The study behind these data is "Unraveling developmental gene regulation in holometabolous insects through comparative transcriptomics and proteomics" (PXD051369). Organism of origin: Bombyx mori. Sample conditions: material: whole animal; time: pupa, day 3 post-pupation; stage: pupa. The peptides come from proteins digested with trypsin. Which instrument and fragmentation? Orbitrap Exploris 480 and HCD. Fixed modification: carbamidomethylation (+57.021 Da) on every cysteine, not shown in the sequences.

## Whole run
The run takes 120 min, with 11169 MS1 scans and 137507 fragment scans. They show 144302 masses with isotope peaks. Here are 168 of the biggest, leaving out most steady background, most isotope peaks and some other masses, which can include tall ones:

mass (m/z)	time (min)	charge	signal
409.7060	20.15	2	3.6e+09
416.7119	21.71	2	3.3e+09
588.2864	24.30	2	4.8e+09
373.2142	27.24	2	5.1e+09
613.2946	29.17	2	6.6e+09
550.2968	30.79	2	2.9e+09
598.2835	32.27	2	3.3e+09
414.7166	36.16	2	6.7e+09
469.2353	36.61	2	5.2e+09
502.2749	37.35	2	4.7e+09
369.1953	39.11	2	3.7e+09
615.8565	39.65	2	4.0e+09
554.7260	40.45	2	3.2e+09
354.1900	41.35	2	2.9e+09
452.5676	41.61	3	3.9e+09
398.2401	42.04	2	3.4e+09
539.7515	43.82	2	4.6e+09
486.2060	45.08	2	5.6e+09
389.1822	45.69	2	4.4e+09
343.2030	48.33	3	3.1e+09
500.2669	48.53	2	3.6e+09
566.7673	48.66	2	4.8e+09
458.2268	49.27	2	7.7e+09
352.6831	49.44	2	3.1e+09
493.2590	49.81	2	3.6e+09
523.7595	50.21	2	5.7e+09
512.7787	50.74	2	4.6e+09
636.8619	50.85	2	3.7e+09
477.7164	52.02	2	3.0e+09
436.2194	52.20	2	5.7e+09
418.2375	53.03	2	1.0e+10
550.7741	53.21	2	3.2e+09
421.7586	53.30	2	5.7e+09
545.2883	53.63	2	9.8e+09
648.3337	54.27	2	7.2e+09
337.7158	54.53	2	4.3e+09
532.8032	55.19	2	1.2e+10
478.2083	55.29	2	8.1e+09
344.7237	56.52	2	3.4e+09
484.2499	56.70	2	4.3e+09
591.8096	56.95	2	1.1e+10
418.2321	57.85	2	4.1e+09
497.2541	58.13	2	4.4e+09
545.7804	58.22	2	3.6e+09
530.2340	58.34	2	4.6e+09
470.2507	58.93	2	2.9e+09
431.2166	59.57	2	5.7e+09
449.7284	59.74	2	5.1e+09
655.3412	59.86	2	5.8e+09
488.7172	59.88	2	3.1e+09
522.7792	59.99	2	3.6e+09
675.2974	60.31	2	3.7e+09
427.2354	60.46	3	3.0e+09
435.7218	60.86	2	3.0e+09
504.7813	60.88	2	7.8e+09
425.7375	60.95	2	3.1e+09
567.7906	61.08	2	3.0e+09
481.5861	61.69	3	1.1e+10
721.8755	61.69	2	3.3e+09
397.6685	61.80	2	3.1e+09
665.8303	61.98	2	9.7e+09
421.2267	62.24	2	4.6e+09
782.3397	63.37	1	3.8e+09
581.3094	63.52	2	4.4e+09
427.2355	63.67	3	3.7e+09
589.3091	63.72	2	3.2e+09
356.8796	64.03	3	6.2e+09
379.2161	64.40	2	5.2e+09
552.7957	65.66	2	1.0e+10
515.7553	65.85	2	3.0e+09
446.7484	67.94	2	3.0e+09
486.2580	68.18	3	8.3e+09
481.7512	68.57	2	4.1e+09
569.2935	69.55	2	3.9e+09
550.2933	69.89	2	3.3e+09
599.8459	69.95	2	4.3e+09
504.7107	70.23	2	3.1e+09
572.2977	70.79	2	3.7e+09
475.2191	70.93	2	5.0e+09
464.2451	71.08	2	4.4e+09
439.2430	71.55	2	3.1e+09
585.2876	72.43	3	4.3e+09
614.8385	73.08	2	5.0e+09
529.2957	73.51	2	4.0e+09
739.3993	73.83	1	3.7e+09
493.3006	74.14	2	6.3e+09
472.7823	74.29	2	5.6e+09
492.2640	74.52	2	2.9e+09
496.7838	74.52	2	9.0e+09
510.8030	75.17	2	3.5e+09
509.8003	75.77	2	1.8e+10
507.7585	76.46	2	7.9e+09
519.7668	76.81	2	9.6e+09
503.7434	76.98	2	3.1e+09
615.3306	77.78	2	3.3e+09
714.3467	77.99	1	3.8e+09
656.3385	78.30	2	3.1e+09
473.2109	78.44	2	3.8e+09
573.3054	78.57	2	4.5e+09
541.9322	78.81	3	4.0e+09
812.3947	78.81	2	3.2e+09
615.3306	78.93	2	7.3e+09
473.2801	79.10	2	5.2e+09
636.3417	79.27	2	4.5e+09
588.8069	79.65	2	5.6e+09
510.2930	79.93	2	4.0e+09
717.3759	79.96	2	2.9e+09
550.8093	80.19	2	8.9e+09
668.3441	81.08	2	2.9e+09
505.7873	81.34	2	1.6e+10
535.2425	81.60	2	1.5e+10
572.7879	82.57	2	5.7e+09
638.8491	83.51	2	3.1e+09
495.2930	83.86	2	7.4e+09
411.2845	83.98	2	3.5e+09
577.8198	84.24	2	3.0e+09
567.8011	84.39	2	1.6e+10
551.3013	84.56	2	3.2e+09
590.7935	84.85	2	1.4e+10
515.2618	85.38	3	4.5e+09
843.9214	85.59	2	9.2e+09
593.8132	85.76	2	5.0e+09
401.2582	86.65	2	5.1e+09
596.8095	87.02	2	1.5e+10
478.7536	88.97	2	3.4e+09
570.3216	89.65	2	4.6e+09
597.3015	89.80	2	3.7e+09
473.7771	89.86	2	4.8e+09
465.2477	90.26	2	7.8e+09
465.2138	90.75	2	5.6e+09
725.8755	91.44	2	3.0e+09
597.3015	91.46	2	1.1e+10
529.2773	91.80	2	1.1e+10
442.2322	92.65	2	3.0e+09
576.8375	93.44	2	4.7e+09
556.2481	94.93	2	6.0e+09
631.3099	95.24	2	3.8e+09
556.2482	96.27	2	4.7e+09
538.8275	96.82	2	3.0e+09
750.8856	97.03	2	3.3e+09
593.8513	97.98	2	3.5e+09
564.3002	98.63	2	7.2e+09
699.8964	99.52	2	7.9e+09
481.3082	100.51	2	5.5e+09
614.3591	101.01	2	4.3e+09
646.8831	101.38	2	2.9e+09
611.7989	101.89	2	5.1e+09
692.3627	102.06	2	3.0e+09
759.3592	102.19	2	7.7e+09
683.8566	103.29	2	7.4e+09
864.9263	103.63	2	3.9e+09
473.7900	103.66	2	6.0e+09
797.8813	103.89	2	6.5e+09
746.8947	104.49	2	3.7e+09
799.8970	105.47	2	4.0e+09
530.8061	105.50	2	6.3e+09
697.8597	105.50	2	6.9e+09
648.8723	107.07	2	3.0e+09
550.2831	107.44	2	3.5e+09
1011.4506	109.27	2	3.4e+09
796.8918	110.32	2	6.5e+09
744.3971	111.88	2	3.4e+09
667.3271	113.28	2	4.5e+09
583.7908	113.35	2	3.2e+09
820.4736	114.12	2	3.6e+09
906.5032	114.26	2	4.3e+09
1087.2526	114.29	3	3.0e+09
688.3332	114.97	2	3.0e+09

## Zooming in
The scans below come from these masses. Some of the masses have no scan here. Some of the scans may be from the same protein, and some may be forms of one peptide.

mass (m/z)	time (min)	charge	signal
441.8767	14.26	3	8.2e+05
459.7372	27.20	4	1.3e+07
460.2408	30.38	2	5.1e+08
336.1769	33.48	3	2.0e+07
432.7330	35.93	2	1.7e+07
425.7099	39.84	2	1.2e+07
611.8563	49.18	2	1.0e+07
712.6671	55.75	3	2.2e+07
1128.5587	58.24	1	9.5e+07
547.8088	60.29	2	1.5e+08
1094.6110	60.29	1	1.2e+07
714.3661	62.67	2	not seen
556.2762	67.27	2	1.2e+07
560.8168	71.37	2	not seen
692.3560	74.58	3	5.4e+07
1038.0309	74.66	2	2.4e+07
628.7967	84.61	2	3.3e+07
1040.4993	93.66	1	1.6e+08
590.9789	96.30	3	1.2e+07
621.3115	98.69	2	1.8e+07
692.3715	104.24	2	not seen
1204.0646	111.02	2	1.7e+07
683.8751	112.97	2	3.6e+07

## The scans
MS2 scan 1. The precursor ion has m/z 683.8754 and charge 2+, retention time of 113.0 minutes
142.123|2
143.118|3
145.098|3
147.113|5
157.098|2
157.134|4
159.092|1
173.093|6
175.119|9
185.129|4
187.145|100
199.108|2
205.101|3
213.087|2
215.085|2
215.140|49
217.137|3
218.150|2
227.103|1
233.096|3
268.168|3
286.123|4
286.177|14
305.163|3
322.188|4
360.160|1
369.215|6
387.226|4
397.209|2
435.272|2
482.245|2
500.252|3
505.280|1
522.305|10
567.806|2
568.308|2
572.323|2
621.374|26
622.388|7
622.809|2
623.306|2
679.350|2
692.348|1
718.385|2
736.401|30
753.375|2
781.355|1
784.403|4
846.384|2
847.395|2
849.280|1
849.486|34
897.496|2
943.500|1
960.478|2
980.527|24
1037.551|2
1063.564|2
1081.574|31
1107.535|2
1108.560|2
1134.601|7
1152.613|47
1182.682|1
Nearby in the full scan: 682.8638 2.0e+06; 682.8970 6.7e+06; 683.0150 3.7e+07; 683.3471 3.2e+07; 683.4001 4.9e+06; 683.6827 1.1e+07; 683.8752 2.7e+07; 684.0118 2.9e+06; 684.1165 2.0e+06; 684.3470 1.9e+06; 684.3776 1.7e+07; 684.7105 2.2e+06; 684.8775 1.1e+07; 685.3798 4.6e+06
Assignments: 175.12: y(1) +R, 322.19: y(2) +F, 435.27: y(3) +L, 522.31: y(4) +S, 621.37: y(5) +V, 736.40: y(6) +D, 849.49: y(7) +L, 980.53: y(8) +M, 1081.57: y(9) +T, 1152.61: y(10) +A, 215.14: b(2) +TL, 286.18: b(3) +A, 387.23: b(4) +T, 305.16: y(2)-NH3, 505.28: y(4)-NH3, 718.39: y(6)-H2O, 1063.56: y(9)-H2O, 1134.60: y(10)-H2O, 567.81: y(10)-H2O^2+, 268.17: b(3)-H2O, 369.22: b(4)-H2O, 500.25: b(5)-H2O, 187.15: a(2), 145.10: internal AT-CO, 157.13: internal LA-CO, 173.09: internal AT, 185.13: internal LA, 205.10: internal TM-CO, 215.09: internal TM-H2O, 233.10: internal TM, 360.16: internal MLD, 568.31: y(10)-H2O^2+ isotope
Matches:
1. TLATMLDVSLFR 0.99
From: Major facilitator superfamily (MFS) profile domain-containing protein (101738278, A0A8R2AUR7)

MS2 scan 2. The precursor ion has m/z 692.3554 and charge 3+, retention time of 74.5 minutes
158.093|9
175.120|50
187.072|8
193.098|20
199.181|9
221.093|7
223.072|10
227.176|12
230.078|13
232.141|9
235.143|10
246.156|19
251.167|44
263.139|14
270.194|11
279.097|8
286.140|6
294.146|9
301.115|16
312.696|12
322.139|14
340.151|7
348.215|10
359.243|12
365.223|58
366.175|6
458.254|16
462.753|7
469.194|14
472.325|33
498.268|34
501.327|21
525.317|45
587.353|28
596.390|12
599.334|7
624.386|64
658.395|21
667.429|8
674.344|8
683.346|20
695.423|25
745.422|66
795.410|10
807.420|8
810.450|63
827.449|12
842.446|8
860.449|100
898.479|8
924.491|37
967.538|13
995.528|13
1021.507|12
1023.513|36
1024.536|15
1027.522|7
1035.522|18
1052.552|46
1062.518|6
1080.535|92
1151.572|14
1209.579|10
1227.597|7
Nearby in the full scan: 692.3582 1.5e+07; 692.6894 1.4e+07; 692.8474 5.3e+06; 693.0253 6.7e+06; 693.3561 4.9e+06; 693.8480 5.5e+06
Assignments: 175.12: y(1) +R, 246.16: y(2) +A, 359.24: y(3) +I, 472.33: y(4) +L, 587.35: y(5) +D, 658.40: y(6) +A, 745.42: y(7) +S, 860.45: y(8) +D, 1023.51: y(9) +Y, 1080.54: y(10) +G, 1151.57: y(11) +A, 270.19: b(2) +RL, 525.32: b(5) +PSA, 624.39: b(6) +V, 312.70: b(6)^2+, 695.42: b(7) +A, 348.22: b(7)^2+, 810.45: b(8) +D, 924.49: b(9) +N, 462.75: b(9)^2+, 995.53: b(10) +A, 498.27: b(10)^2+, 1052.55: b(11) +G, 158.09: y(1)-NH3, 842.45: y(8)-H2O, 1062.52: y(10)-H2O, 1035.52: b(11)-NH3, 596.39: a(6), 667.43: a(7), 967.54: a(10), 187.07: internal AD, 193.10: internal GY-CO, 199.18: internal LI-CO, 221.09: internal GY, 227.18: internal LI, 230.08: internal DN, 279.10: internal YD, 286.14: internal VAD, 301.12: internal ADN
Matches:
1. RLPSAVADNAGYDSADLIAR 0.99
From: T-complex protein 1 subunit beta (Q2F6C2)

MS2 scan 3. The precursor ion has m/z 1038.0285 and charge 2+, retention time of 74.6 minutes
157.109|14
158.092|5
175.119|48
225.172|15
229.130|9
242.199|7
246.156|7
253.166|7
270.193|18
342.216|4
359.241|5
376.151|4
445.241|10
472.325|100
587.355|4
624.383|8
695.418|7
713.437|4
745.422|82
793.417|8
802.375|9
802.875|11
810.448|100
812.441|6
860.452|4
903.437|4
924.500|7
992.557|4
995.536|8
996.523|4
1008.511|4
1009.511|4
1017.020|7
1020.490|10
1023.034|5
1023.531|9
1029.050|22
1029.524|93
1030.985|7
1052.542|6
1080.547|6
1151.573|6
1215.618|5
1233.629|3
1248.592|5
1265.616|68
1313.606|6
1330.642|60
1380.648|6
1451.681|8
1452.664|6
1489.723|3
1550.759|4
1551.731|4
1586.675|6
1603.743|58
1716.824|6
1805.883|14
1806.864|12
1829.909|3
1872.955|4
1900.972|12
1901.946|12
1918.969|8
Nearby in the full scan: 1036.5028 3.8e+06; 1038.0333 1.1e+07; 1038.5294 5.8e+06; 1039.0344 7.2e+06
The same neutral mass as scan 2, at another charge and at about the same time. Shared peaks include that scan's y(2), y(3), y(4), y(5), y(7), y(8), y(10) and y(11).
Assignments: 175.12: y(1) +R, 246.16: y(2) +A, 359.24: y(3) +I, 472.33: y(4) +L, 587.36: y(5) +D, 745.42: y(7) +SA, 860.45: y(8) +D, 1080.55: y(10) +GY, 1151.57: y(11) +A, 1265.62: y(12) +N, 1380.65: y(13) +D, 1451.68: y(14) +A, 1550.76: y(15) +V, 1805.88: y(18) +PSA, 903.44: y(18)^2+, 1918.97: y(19) +L, 270.19: b(2) +RL, 624.38: b(6), 695.42: b(7) +A, 810.45: b(8) +D, 924.50: b(9) +N, 995.54: b(10) +A, 1052.54: b(11) +G, 1215.62: b(12) +Y, 1330.64: b(13) +D, 1603.74: b(16) +SAD, 802.38: b(16)^2+, 1716.82: b(17) +L, 1829.91: b(18) +I, 1900.97: b(19) +A, 157.11: y(1)-H2O, 158.09: y(1)-NH3, 229.13: y(2)-NH3, 342.22: y(3)-NH3, 1248.59: y(12)-NH3, 802.88: y(16)-NH3^2+, 1901.95: y(19)-NH3, 253.17: b(2)-NH3, 793.42: b(8)-NH3, 1313.61: b(13)-NH3, 242.20: a(2), 1872.96: a(19), 1029.52: parent-NH3^2+
Matches:
1. RLPSAVADNAGYDSADLIAR 0.99
From: T-complex protein 1 subunit beta (Q2F6C2)

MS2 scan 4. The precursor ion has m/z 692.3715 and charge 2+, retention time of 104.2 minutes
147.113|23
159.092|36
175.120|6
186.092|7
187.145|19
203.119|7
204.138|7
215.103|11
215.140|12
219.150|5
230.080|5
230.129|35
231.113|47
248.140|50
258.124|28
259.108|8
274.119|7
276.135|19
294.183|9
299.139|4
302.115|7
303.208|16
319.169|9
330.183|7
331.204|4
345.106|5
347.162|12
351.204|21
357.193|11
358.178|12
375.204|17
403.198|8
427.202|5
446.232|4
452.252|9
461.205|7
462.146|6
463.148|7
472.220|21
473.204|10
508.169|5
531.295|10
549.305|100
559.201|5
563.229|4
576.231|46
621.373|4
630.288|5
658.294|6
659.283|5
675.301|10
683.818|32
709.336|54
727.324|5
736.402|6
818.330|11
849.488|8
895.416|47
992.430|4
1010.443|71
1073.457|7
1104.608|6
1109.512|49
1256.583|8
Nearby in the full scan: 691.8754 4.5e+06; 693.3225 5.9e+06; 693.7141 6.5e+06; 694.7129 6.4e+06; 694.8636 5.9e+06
Assignments: 175.12: y(1) +R, 621.37: y(5), 736.40: y(6) +D, 849.49: y(7) +L, 215.14: b(2) +TL, 1104.61: y(10)-CH4SO, 187.15: a(2)
Matches:
1. TLATM(ox)LDVSLFR picked at isotope +1 0.60
From: Major facilitator superfamily (MFS) profile domain-containing protein (101738278, A0A8R2AUR7), if the peptide is right

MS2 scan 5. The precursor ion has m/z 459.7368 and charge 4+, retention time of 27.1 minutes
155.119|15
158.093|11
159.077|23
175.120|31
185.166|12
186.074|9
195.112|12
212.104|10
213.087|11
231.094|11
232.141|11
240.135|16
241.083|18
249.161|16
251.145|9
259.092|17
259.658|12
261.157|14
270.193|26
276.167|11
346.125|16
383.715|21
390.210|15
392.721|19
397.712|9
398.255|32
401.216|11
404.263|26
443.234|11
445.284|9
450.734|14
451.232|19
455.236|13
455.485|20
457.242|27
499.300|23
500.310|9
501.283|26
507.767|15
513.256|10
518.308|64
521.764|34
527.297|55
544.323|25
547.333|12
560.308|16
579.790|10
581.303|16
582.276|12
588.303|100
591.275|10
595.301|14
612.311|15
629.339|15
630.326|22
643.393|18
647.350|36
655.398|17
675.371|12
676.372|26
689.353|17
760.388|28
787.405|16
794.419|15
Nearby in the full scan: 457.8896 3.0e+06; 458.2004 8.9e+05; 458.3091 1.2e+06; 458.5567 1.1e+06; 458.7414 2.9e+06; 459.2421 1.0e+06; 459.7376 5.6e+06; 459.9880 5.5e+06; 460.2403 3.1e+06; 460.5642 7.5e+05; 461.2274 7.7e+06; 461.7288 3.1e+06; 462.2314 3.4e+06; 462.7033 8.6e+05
Assignments: -
Matches: no reliable match

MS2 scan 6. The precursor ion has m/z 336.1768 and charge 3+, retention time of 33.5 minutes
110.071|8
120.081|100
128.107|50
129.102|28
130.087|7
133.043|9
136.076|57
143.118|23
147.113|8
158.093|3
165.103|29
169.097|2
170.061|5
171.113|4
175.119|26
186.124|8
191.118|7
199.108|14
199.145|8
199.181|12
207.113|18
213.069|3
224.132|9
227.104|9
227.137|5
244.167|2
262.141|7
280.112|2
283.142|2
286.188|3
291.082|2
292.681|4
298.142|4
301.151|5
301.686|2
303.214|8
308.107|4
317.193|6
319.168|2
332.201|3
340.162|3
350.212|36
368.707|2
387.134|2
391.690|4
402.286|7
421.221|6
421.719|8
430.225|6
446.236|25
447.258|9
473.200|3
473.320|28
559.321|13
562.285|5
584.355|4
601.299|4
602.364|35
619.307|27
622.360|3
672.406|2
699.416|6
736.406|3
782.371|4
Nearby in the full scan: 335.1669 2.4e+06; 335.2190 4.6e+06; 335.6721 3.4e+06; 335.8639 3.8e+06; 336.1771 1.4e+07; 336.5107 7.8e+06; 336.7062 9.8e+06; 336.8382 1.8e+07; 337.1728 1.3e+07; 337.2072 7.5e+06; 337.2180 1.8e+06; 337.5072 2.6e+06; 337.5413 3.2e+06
Assignments: 175.12: y(1) +R, 303.21: y(2) +K, 402.29: y(3) +V, 473.32: y(4) +A, 602.36: y(5) +E, 301.69: y(5)^2+, 699.42: y(6) +P, 350.21: y(6)^2+, 430.23: y(7)^2+ +C, 308.11: b(2) +FC, 158.09: y(1)-NH3, 286.19: y(2)-NH3, 584.36: y(5)-H2O, 292.68: y(5)-H2O^2+, 421.22: y(7)-H2O^2+, 280.11: a(2), 298.14: internal PEA, 387.13: internal CPE, 120.08: immonium F, 133.04: immonium C(cam)
Matches:
1. FCPEAVKR 0.99
From: Major facilitator superfamily (MFS) profile domain-containing protein (101738278, A0A8R2AUR7)

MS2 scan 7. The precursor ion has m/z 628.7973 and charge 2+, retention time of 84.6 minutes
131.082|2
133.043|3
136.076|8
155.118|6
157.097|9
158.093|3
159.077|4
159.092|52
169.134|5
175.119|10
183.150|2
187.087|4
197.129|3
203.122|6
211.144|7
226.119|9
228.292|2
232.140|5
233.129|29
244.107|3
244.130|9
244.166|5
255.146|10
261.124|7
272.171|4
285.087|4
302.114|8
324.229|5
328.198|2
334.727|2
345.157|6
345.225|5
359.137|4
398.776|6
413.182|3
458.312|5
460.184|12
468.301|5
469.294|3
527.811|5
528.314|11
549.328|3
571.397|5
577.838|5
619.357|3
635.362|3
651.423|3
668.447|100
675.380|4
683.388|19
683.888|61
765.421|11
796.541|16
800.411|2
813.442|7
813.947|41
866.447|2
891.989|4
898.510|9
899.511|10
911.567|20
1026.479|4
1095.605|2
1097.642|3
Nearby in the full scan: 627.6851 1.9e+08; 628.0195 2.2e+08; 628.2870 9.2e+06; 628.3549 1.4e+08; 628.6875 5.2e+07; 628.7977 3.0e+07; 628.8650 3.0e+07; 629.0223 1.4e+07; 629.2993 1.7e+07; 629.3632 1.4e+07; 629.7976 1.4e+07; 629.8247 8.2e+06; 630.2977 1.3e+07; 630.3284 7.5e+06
Assignments: 244.17: y(2) +PK, 866.45: y(8), 1026.48: y(9) +C, 203.12: a(2), 133.04: immonium C(cam)
Matches:
1. VMCGFLSSMPK 0.65
From: Major facilitator superfamily (MFS) profile domain-containing protein (101738278, A0A8R2AUR7), if the peptide is right

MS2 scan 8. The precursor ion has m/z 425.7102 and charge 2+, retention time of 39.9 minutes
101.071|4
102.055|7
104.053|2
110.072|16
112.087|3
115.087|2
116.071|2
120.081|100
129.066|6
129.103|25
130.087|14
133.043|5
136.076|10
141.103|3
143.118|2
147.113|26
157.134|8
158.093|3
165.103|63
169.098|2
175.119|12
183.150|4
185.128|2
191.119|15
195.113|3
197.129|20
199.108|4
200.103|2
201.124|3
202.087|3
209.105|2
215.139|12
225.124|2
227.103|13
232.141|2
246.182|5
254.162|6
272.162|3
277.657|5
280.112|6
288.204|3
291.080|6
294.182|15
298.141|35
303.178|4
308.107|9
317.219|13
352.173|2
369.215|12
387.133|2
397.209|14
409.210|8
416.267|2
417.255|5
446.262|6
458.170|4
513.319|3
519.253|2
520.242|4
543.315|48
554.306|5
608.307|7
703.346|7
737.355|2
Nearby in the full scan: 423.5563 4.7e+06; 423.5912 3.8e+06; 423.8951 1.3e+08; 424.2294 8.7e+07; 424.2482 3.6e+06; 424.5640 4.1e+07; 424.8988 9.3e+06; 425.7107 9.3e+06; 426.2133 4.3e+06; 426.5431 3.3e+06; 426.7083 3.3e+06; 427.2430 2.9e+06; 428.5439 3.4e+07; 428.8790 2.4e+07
Relative to scan 6, the neutral mass is about 156.10 Da lighter. Recurring here: that scan's b(2). Shifted by that mass: that scan's y(2) to 147.11 (y(1) here), y(3) to 246.18 (y(2) here), y(4) to 317.22 (y(3) here), y(5) to 446.26 (y(4) here), y(6) to 543.32 (y(5) here).
Assignments: 147.11: y(1) +K, 246.18: y(2) +V, 317.22: y(3) +A, 446.26: y(4) +E, 543.32: y(5) +P, 272.16: y(5)^2+, 703.35: y(6) +C, 352.17: y(6)^2+, 308.11: b(2) +FC, 129.10: y(1)-H2O, 130.09: y(1)-NH3, 280.11: a(2), 298.14: internal PEA, 387.13: internal CPE, 397.21: internal PEAV, 458.17: internal CPEA, 102.06: immonium E, 120.08: immonium F, 133.04: immonium C(cam)
Matches:
1. FCPEAVK 0.99
From: Major facilitator superfamily (MFS) profile domain-containing protein (101738278, A0A8R2AUR7)

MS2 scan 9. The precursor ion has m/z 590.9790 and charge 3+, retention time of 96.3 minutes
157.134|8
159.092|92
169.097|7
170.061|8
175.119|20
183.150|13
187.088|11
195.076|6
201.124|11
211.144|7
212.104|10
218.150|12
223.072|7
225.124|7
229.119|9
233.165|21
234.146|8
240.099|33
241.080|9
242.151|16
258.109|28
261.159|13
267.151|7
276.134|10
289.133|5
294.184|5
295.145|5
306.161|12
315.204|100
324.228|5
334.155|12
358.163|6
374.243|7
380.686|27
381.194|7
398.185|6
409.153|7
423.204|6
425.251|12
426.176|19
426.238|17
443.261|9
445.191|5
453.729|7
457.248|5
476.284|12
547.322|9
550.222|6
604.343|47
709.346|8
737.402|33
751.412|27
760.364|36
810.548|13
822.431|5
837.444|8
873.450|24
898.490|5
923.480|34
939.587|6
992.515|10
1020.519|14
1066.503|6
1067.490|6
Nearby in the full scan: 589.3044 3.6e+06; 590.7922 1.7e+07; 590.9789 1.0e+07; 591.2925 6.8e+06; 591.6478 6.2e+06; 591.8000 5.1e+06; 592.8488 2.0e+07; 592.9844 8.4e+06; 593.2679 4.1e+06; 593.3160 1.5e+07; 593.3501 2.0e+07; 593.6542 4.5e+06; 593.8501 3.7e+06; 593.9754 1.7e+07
Assignments: 175.12: y(1) +R, 476.28: y(4) +SLT, 547.32: y(5) +A, 604.34: y(6) +G, 751.41: y(7) +F, 837.44: y(14)^2+, 211.14: b(2) +PL, 760.36: b(6), 380.69: b(6)^2+, 873.45: b(7) +I, 1020.52: b(8) +F, 183.15: a(2), 276.13: internal FGA, 423.20: internal FFGA
Matches:
1. PLYRDDIFFGASLTR 0.99
From: Major facilitator superfamily (MFS) profile domain-containing protein (101738278, A0A8R2AUR7)

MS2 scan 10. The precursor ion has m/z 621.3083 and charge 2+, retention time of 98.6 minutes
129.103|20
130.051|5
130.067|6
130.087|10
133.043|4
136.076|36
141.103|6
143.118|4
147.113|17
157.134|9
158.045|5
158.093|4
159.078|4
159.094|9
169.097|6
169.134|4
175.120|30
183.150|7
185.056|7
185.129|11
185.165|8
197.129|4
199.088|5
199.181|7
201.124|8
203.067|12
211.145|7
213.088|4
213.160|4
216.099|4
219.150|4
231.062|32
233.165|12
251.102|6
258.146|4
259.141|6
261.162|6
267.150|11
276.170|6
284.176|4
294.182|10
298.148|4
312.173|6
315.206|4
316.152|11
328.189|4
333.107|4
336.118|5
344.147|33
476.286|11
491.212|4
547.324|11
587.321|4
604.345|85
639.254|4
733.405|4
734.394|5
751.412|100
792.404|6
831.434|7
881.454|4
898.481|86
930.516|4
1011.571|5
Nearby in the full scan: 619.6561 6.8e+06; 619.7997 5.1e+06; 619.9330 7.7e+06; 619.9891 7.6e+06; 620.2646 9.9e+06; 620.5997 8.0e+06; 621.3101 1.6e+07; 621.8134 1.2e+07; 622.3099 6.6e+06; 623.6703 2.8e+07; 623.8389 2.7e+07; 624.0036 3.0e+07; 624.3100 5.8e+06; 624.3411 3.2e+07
Relative to scan 9, this peptide measures about 529.31 Da lighter. Recurring here: that scan's y(1), y(4), y(5), y(6) and y(7). Moved by the same mass: scan 9's b(7) to 344.15 (b(3) here), b(8) to 491.21 (b(4) here).
Assignments: 175.12: y(1) +R, 276.17: y(2) +T, 476.29: y(4) +SL, 547.32: y(5) +A, 604.35: y(6) +G, 751.41: y(7) +F, 898.48: y(8) +F, 1011.57: y(9) +I, 231.06: b(2) +DD, 344.15: b(3) +I, 491.21: b(4) +F, 158.09: y(1)-NH3, 259.14: y(2)-NH3, 587.32: y(6)-NH3, 733.41: y(7)-H2O, 734.39: y(7)-NH3, 881.45: y(8)-NH3, 203.07: a(2), 316.15: a(3), 159.08: internal AS, 201.12: internal SL, 216.10: internal GAS, 233.17: internal IF-CO, 261.16: internal IF
Matches:
1. DDIFFGASLTR 0.90
From: Major facilitator superfamily (MFS) profile domain-containing protein (101738278, A0A8R2AUR7)

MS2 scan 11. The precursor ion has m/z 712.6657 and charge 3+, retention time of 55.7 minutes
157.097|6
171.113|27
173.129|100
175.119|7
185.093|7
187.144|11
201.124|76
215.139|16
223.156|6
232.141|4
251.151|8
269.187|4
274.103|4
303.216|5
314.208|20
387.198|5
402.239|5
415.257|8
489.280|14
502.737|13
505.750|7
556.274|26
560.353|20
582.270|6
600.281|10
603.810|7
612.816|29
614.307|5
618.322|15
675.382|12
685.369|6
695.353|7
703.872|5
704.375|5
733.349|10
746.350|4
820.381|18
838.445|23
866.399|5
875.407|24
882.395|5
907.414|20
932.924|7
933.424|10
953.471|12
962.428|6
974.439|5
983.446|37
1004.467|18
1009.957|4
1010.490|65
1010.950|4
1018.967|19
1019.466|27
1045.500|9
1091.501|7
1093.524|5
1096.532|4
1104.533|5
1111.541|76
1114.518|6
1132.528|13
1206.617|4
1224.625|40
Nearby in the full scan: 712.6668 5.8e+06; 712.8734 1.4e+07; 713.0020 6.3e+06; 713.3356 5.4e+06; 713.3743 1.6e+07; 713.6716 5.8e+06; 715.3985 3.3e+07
Assignments: 175.12: y(1) +R, 232.14: y(2) +G, 489.28: y(5) +SGL, 618.32: y(6) +E, 733.35: y(7) +D, 820.38: y(8) +S, 907.41: y(9) +S, 1004.47: y(10) +P, 502.74: y(10)^2+, 1091.50: y(11) +S, 875.41: y(16)^2+, 932.92: y(17)^2+ +D, 983.45: y(18)^2+ +T, 1018.97: y(19)^2+ +A, 171.11: b(2) +VA, 1045.50: b(9), 1132.53: b(10) +S, 866.40: y(16)-H2O^2+, 974.44: y(18)-H2O^2+, 1009.96: y(19)-H2O^2+, 1114.52: b(10)-H2O, 1104.53: a(10), 274.10: internal ESG, 933.42: y(17)^2+ isotope, 1019.47: y(19)^2+ isotope
Matches:
1. VATDERPFESPSSDESGLGR 0.99
From: Major facilitator superfamily (MFS) profile domain-containing protein (101738278, A0A8R2AUR7)

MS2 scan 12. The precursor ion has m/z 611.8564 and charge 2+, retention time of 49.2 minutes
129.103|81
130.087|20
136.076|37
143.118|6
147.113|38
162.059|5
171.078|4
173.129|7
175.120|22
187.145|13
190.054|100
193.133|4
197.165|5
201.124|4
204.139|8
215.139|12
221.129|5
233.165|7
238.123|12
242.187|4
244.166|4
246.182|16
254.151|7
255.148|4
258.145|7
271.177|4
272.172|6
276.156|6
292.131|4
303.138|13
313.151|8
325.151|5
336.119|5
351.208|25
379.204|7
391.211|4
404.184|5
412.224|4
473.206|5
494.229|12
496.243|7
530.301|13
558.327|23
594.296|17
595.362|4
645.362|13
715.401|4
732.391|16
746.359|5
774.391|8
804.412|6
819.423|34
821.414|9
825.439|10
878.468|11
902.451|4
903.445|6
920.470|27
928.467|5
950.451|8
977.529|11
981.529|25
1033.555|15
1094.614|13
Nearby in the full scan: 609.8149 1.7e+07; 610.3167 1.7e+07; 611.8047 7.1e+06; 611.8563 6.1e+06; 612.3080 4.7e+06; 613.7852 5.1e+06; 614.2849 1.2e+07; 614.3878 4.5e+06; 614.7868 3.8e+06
Assignments: 147.11: y(1) +K, 246.18: y(2) +V, 825.44: y(7), 981.53: y(9) +GV, 1094.61: y(10) +L, 242.19: b(2) +KL, 715.40: b(7), 878.47: b(8) +Y, 977.53: b(9) +V, 129.10: y(1)-H2O, 130.09: y(1)-NH3, 258.15: internal GVT, 136.08: immonium Y
Matches:
1. KLGVTESYVVK 0.99
From: T-complex protein 1 subunit beta (Q2F6C2)

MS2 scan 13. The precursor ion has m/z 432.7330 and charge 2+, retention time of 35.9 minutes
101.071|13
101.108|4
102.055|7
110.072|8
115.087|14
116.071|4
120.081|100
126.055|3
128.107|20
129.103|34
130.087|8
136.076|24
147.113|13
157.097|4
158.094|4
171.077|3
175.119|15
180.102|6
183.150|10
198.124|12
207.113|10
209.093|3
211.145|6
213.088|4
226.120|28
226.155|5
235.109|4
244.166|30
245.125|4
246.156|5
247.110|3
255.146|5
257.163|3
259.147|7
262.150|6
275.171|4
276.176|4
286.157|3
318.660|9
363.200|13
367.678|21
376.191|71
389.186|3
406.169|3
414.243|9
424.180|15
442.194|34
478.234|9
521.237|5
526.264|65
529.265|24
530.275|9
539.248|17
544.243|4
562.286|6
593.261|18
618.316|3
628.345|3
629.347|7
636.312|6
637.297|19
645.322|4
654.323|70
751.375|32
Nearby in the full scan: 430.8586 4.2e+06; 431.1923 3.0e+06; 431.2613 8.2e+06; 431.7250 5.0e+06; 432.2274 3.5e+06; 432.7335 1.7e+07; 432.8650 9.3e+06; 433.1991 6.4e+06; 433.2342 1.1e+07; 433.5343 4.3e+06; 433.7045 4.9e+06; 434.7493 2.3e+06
Assignments: 175.12: y(1) +R, 262.15: y(2) +S, 363.20: y(3) +T, 526.26: y(4) +Y, 654.32: y(5) +Q, 751.38: y(6) +P, 376.19: y(6)^2+, 211.15: b(2) +LP, 158.09: y(1)-NH3, 245.13: y(2)-NH3, 636.31: y(5)-H2O, 637.30: y(5)-NH3, 318.66: y(5)-H2O^2+, 367.68: y(6)-NH3^2+, 183.15: a(2), 198.12: internal PQ-CO, 226.12: internal PQ, 389.19: internal PQY, 101.07: immonium Q, 136.08: immonium Y
Matches:
1. LPQYTSR 0.98
From: Major facilitator superfamily (MFS) profile domain-containing protein (101738278, A0A8R2AUR7)

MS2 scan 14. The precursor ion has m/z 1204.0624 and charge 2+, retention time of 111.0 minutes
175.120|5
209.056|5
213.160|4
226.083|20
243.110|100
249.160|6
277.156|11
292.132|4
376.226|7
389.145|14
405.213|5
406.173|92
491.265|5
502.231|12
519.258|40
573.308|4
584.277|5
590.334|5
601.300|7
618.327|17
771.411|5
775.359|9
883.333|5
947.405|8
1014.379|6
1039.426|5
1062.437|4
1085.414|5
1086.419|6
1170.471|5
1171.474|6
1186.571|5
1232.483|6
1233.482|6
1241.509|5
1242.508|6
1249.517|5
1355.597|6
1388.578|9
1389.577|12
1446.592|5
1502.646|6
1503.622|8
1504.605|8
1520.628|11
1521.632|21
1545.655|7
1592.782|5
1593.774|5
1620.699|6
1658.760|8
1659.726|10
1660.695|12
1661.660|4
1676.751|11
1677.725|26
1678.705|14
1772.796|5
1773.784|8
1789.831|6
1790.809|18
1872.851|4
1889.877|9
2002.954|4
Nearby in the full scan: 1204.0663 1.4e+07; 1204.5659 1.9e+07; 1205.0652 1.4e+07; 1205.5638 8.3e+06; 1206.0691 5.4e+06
Assignments: -
Matches: unknown

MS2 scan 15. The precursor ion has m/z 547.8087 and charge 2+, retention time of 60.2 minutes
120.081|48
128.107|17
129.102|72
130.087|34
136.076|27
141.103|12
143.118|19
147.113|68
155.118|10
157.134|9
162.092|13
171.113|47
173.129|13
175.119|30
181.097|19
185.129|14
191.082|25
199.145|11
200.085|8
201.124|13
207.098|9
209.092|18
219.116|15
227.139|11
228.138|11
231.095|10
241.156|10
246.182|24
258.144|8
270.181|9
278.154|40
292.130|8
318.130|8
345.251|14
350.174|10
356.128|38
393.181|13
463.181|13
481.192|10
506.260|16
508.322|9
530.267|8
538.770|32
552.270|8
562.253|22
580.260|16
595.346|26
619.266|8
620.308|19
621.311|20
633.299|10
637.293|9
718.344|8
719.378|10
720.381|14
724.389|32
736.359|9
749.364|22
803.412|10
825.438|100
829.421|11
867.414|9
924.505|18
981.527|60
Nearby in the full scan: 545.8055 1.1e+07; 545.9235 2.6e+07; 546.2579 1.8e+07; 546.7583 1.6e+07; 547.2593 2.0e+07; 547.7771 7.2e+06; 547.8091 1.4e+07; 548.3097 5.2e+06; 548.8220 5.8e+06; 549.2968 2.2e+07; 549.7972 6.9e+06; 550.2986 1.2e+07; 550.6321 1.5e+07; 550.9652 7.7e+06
Against scan 12, this peptide measures about 128.10 Da lighter. The peaks in common include scan 12's y(1), y(2), y(7) and y(9).
Assignments: 147.11: y(1) +K, 246.18: y(2) +V, 345.25: y(3) +V, 595.35: y(5) +SY, 724.39: y(6) +E, 825.44: y(7) +T, 924.51: y(8) +V, 981.53: y(9) +G, 171.11: b(2) +LG, 270.18: b(3) +V, 129.10: y(1)-H2O, 130.09: y(1)-NH3, 143.12: a(2), 258.14: internal GVT, 318.13: internal TES, 350.17: internal SYV, 481.19: internal TESY, 136.08: immonium Y
Matches:
1. LGVTESYVVK 0.99
From: T-complex protein 1 subunit beta (Q2F6C2)

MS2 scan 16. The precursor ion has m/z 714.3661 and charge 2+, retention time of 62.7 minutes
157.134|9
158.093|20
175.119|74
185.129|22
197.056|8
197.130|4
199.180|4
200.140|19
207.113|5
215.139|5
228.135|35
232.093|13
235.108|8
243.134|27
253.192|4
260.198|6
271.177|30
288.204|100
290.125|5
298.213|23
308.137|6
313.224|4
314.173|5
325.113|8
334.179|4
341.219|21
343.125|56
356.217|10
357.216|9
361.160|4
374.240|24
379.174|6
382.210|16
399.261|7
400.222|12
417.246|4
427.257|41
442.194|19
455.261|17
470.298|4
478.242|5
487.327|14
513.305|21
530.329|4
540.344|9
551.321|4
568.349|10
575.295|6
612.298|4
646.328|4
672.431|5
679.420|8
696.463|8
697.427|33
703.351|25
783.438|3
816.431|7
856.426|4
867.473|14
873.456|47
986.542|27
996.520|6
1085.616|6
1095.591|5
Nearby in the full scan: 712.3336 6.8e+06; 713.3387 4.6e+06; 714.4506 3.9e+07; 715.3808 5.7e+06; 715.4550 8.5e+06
Assignments: -
Matches: no peptide assigned

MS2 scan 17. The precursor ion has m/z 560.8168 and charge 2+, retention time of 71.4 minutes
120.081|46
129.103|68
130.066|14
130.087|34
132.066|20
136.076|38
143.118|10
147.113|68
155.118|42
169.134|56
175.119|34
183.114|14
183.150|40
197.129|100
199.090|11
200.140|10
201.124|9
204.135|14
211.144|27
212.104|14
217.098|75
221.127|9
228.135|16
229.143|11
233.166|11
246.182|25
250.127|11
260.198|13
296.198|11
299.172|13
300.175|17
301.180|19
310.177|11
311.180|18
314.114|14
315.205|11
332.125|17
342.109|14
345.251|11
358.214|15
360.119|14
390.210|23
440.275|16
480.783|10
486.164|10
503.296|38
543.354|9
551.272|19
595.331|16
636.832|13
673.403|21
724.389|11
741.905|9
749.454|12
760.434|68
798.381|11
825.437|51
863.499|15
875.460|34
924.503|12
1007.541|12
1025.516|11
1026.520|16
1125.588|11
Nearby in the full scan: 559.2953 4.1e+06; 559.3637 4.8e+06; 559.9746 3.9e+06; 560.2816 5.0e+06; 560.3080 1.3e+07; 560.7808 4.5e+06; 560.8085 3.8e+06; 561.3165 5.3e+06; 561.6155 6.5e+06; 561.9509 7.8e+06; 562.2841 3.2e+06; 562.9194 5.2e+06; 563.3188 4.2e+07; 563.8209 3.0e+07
Compared with scan 15, the neutral mass is about 26.02 Da heavier. The peaks in common include that scan's y(1), y(2), y(3), y(6), y(7) and y(8). Moved by the same mass: that scan's b(2) to 197.13, b(3) to 296.20.
Assignments: 147.11: y(1) +K, 246.18: y(2) +V, 345.25: y(3) +V, 724.39: y(6) +ESY, 825.44: y(7) +T, 924.50: y(8) +V, 197.13: b(2) +(+26)-LG, 296.20: b(3) +V, 875.46: b(8), 129.10: y(1)-H2O, 130.09: y(1)-NH3, 169.13: a(2), 136.08: immonium Y
Matches:
1. (+26)-LGVTESYVVK 0.65
From: T-complex protein 1 subunit beta (Q2F6C2), if the peptide is right

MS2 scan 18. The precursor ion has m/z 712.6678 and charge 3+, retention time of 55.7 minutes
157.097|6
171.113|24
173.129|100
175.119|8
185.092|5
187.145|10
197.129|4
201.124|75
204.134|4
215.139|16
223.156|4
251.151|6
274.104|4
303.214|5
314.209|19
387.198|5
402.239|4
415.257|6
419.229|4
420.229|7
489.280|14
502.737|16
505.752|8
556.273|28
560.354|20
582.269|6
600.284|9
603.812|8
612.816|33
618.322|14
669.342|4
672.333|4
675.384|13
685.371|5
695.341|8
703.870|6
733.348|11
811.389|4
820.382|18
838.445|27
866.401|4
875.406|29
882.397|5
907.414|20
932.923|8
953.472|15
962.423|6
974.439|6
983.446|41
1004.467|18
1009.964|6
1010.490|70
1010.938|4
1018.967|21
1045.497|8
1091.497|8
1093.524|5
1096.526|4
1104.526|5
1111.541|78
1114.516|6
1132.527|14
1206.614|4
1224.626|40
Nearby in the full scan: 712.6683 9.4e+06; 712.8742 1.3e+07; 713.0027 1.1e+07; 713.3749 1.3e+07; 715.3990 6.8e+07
The same precursor as scan 11 and at about the same time. Recurring here: that scan's y(9), y(10), y(10)^2+, y(11), y(16)^2+, y(17)^2+, y(18)^2+ and y(19)^2+.
Assignments: 175.12: y(1) +R, 489.28: y(5), 618.32: y(6) +E, 733.35: y(7) +D, 820.38: y(8) +S, 907.41: y(9) +S, 1004.47: y(10) +P, 502.74: y(10)^2+, 1091.50: y(11) +S, 875.41: y(16)^2+, 932.92: y(17)^2+ +D, 983.45: y(18)^2+ +T, 1018.97: y(19)^2+ +A, 171.11: b(2) +VA, 672.33: b(6), 1045.50: b(9) +PFE, 1132.53: b(10) +S, 866.40: y(16)-H2O^2+, 974.44: y(18)-H2O^2+, 1009.96: y(19)-H2O^2+, 1114.52: b(10)-H2O, 274.10: internal ESG
Matches:
1. VATDERPFESPSSDESGLGR 0.99
From: Major facilitator superfamily (MFS) profile domain-containing protein (101738278, A0A8R2AUR7)

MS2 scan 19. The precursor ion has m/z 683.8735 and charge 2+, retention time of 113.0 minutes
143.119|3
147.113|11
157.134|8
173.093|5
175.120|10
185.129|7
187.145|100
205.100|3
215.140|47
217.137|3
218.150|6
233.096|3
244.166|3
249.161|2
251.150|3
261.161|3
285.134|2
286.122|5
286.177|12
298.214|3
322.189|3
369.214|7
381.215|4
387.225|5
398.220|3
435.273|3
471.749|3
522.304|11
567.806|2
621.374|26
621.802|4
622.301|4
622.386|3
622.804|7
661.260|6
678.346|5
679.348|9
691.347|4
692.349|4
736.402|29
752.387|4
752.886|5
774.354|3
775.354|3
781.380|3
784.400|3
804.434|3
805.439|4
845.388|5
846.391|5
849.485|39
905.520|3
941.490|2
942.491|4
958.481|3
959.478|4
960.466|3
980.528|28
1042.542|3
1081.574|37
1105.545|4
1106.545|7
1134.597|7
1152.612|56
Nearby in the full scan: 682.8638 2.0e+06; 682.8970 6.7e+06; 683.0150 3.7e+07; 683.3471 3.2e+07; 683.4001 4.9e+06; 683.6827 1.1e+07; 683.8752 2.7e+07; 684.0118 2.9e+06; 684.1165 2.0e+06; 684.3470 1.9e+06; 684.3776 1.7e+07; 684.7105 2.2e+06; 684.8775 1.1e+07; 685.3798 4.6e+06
Same precursor as scan 1 and at about the same time. The peaks in common include scan 1's y(3), y(4), y(5), y(6), y(7), y(8), y(9) and y(10).
Assignments: 175.12: y(1) +R, 322.19: y(2) +F, 435.27: y(3) +L, 522.30: y(4) +S, 621.37: y(5) +V, 736.40: y(6) +D, 849.49: y(7) +L, 980.53: y(8) +M, 1081.57: y(9) +T, 1152.61: y(10) +A, 215.14: b(2) +TL, 286.18: b(3) +A, 387.23: b(4) +T, 1134.60: y(10)-H2O, 567.81: y(10)-H2O^2+, 369.21: b(4)-H2O, 187.15: a(2), 157.13: internal LA-CO, 173.09: internal AT, 185.13: internal LA, 205.10: internal TM-CO, 233.10: internal TM, 261.16: internal LF
Matches:
1. TLATMLDVSLFR 0.99
From: Major facilitator superfamily (MFS) profile domain-containing protein (101738278, A0A8R2AUR7)

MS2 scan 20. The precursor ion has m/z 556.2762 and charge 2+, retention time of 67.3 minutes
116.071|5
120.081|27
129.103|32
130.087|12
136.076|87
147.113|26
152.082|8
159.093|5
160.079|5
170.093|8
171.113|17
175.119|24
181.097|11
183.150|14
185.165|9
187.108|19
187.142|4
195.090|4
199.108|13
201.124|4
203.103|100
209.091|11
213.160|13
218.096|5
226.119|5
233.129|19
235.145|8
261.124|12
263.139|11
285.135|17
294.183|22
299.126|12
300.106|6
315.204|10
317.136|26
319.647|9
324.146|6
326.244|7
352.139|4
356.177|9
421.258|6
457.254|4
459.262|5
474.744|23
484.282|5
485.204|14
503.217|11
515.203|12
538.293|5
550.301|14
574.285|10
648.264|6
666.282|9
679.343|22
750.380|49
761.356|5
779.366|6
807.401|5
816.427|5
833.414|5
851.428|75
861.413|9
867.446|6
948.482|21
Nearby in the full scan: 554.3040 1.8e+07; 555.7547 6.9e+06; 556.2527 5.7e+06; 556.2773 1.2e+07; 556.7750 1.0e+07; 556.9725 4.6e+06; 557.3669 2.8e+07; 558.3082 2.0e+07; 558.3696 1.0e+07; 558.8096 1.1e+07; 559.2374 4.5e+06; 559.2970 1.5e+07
Assignments: 175.12: y(1) +R, 421.26: y(3) +VF, 550.30: y(4) +E, 679.34: y(5) +E, 750.38: y(6) +A, 851.43: y(7) +T, 948.48: y(8) +P, 474.74: y(8)^2+, 261.12: b(2) +YP, 833.41: y(7)-H2O, 233.13: a(2), 120.08: immonium F, 136.08: immonium Y
Matches:
1. YPTAEEVFR 0.99
From: Major facilitator superfamily (MFS) profile domain-containing protein (101738278, A0A8R2AUR7)

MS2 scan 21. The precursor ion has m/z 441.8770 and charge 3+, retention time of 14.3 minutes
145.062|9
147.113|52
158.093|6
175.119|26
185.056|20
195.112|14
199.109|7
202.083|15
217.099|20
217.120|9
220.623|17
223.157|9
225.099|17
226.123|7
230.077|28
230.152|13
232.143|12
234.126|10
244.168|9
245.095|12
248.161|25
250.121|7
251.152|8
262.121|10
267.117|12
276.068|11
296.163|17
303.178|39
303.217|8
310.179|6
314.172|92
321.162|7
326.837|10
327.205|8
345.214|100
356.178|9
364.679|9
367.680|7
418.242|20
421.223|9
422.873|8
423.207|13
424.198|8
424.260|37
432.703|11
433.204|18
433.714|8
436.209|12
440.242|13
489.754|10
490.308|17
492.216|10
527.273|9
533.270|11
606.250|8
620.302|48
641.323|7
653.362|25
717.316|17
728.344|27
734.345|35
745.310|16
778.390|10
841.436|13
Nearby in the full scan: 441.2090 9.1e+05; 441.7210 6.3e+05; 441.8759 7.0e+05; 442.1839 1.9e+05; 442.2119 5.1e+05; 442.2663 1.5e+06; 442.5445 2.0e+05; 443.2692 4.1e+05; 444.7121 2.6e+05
Assignments: 175.12: y(1) +R, 232.14: y(2) +G, 303.18: y(3) +A, 440.24: y(4) +H, 220.62: y(4)^2+, 527.27: y(5) +S, 641.32: y(6) +N, 321.16: y(6)^2+, 728.34: y(7) +S, 364.68: y(7)^2+, 841.44: y(8) +L, 421.22: y(8)^2+, 489.75: y(9)^2+ +H, 533.27: y(10)^2+ +S, 422.87: y(12)^3+ +SN, 145.06: b(2) +GS, 158.09: y(1)-NH3, 423.21: y(4)-NH3, 436.21: parent-NH3^3+
Matches:
1. GSNSHLSNSHAGR 0.99
From: Major facilitator superfamily (MFS) profile domain-containing protein (101738278, A0A8R2AUR7)

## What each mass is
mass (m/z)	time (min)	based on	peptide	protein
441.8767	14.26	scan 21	GSNSHLSNSHAGR	Major facilitator superfamily (MFS) profile domain-containing protein (A0A8R2AUR7)
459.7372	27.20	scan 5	unknown	-
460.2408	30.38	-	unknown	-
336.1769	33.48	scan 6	FCPEAVKR	Major facilitator superfamily (MFS) profile domain-containing protein (A0A8R2AUR7)
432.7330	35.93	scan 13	LPQYTSR	Major facilitator superfamily (MFS) profile domain-containing protein (A0A8R2AUR7)
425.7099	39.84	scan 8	FCPEAVK	Major facilitator superfamily (MFS) profile domain-containing protein (A0A8R2AUR7)
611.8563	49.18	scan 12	KLGVTESYVVK	T-complex protein 1 subunit beta (Q2F6C2)
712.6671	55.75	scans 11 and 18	VATDERPFESPSSDESGLGR	Major facilitator superfamily (MFS) profile domain-containing protein (A0A8R2AUR7)
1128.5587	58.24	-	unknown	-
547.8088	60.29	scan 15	LGVTESYVVK	T-complex protein 1 subunit beta (Q2F6C2)
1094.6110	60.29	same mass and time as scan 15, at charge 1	LGVTESYVVK	T-complex protein 1 subunit beta (Q2F6C2)
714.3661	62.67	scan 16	unknown	-
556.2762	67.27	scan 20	YPTAEEVFR	Major facilitator superfamily (MFS) profile domain-containing protein (A0A8R2AUR7)
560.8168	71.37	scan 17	(+26)-LGVTESYVVK (uncertain)	T-complex protein 1 subunit beta (Q2F6C2), if the peptide is right
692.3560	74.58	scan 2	RLPSAVADNAGYDSADLIAR	T-complex protein 1 subunit beta (Q2F6C2)
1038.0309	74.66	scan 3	RLPSAVADNAGYDSADLIAR	T-complex protein 1 subunit beta (Q2F6C2)
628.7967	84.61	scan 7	VMCGFLSSMPK (uncertain)	Major facilitator superfamily (MFS) profile domain-containing protein (A0A8R2AUR7), if the peptide is right
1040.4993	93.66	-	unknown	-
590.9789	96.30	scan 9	PLYRDDIFFGASLTR	Major facilitator superfamily (MFS) profile domain-containing protein (A0A8R2AUR7)
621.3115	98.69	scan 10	DDIFFGASLTR	Major facilitator superfamily (MFS) profile domain-containing protein (A0A8R2AUR7)
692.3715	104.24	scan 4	TLATM(ox)LDVSLFR picked at isotope +1 (uncertain)	Major facilitator superfamily (MFS) profile domain-containing protein (A0A8R2AUR7), if the peptide is right
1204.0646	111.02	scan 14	unknown	-
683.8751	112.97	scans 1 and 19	TLATMLDVSLFR	Major facilitator superfamily (MFS) profile domain-containing protein (A0A8R2AUR7)

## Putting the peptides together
- Scans 1, 6, 8, 9, 10, 11, 13, 18, 19, 20 and 21: 9 peptides of Major facilitator superfamily (MFS) profile domain-containing protein (101738278, A0A8R2AUR7). These scans cover residues 5-24, 294-315, 385-406 and 434-453 of its 651 residues. Scans 4 and 7 may belong here too.
- Scans 2, 3, 12 and 15: 3 peptides of T-complex protein 1 subunit beta (Q2F6C2). These scans cover residues 446-465 and 491-501 of its 536 residues. Scan 17 may belong here too.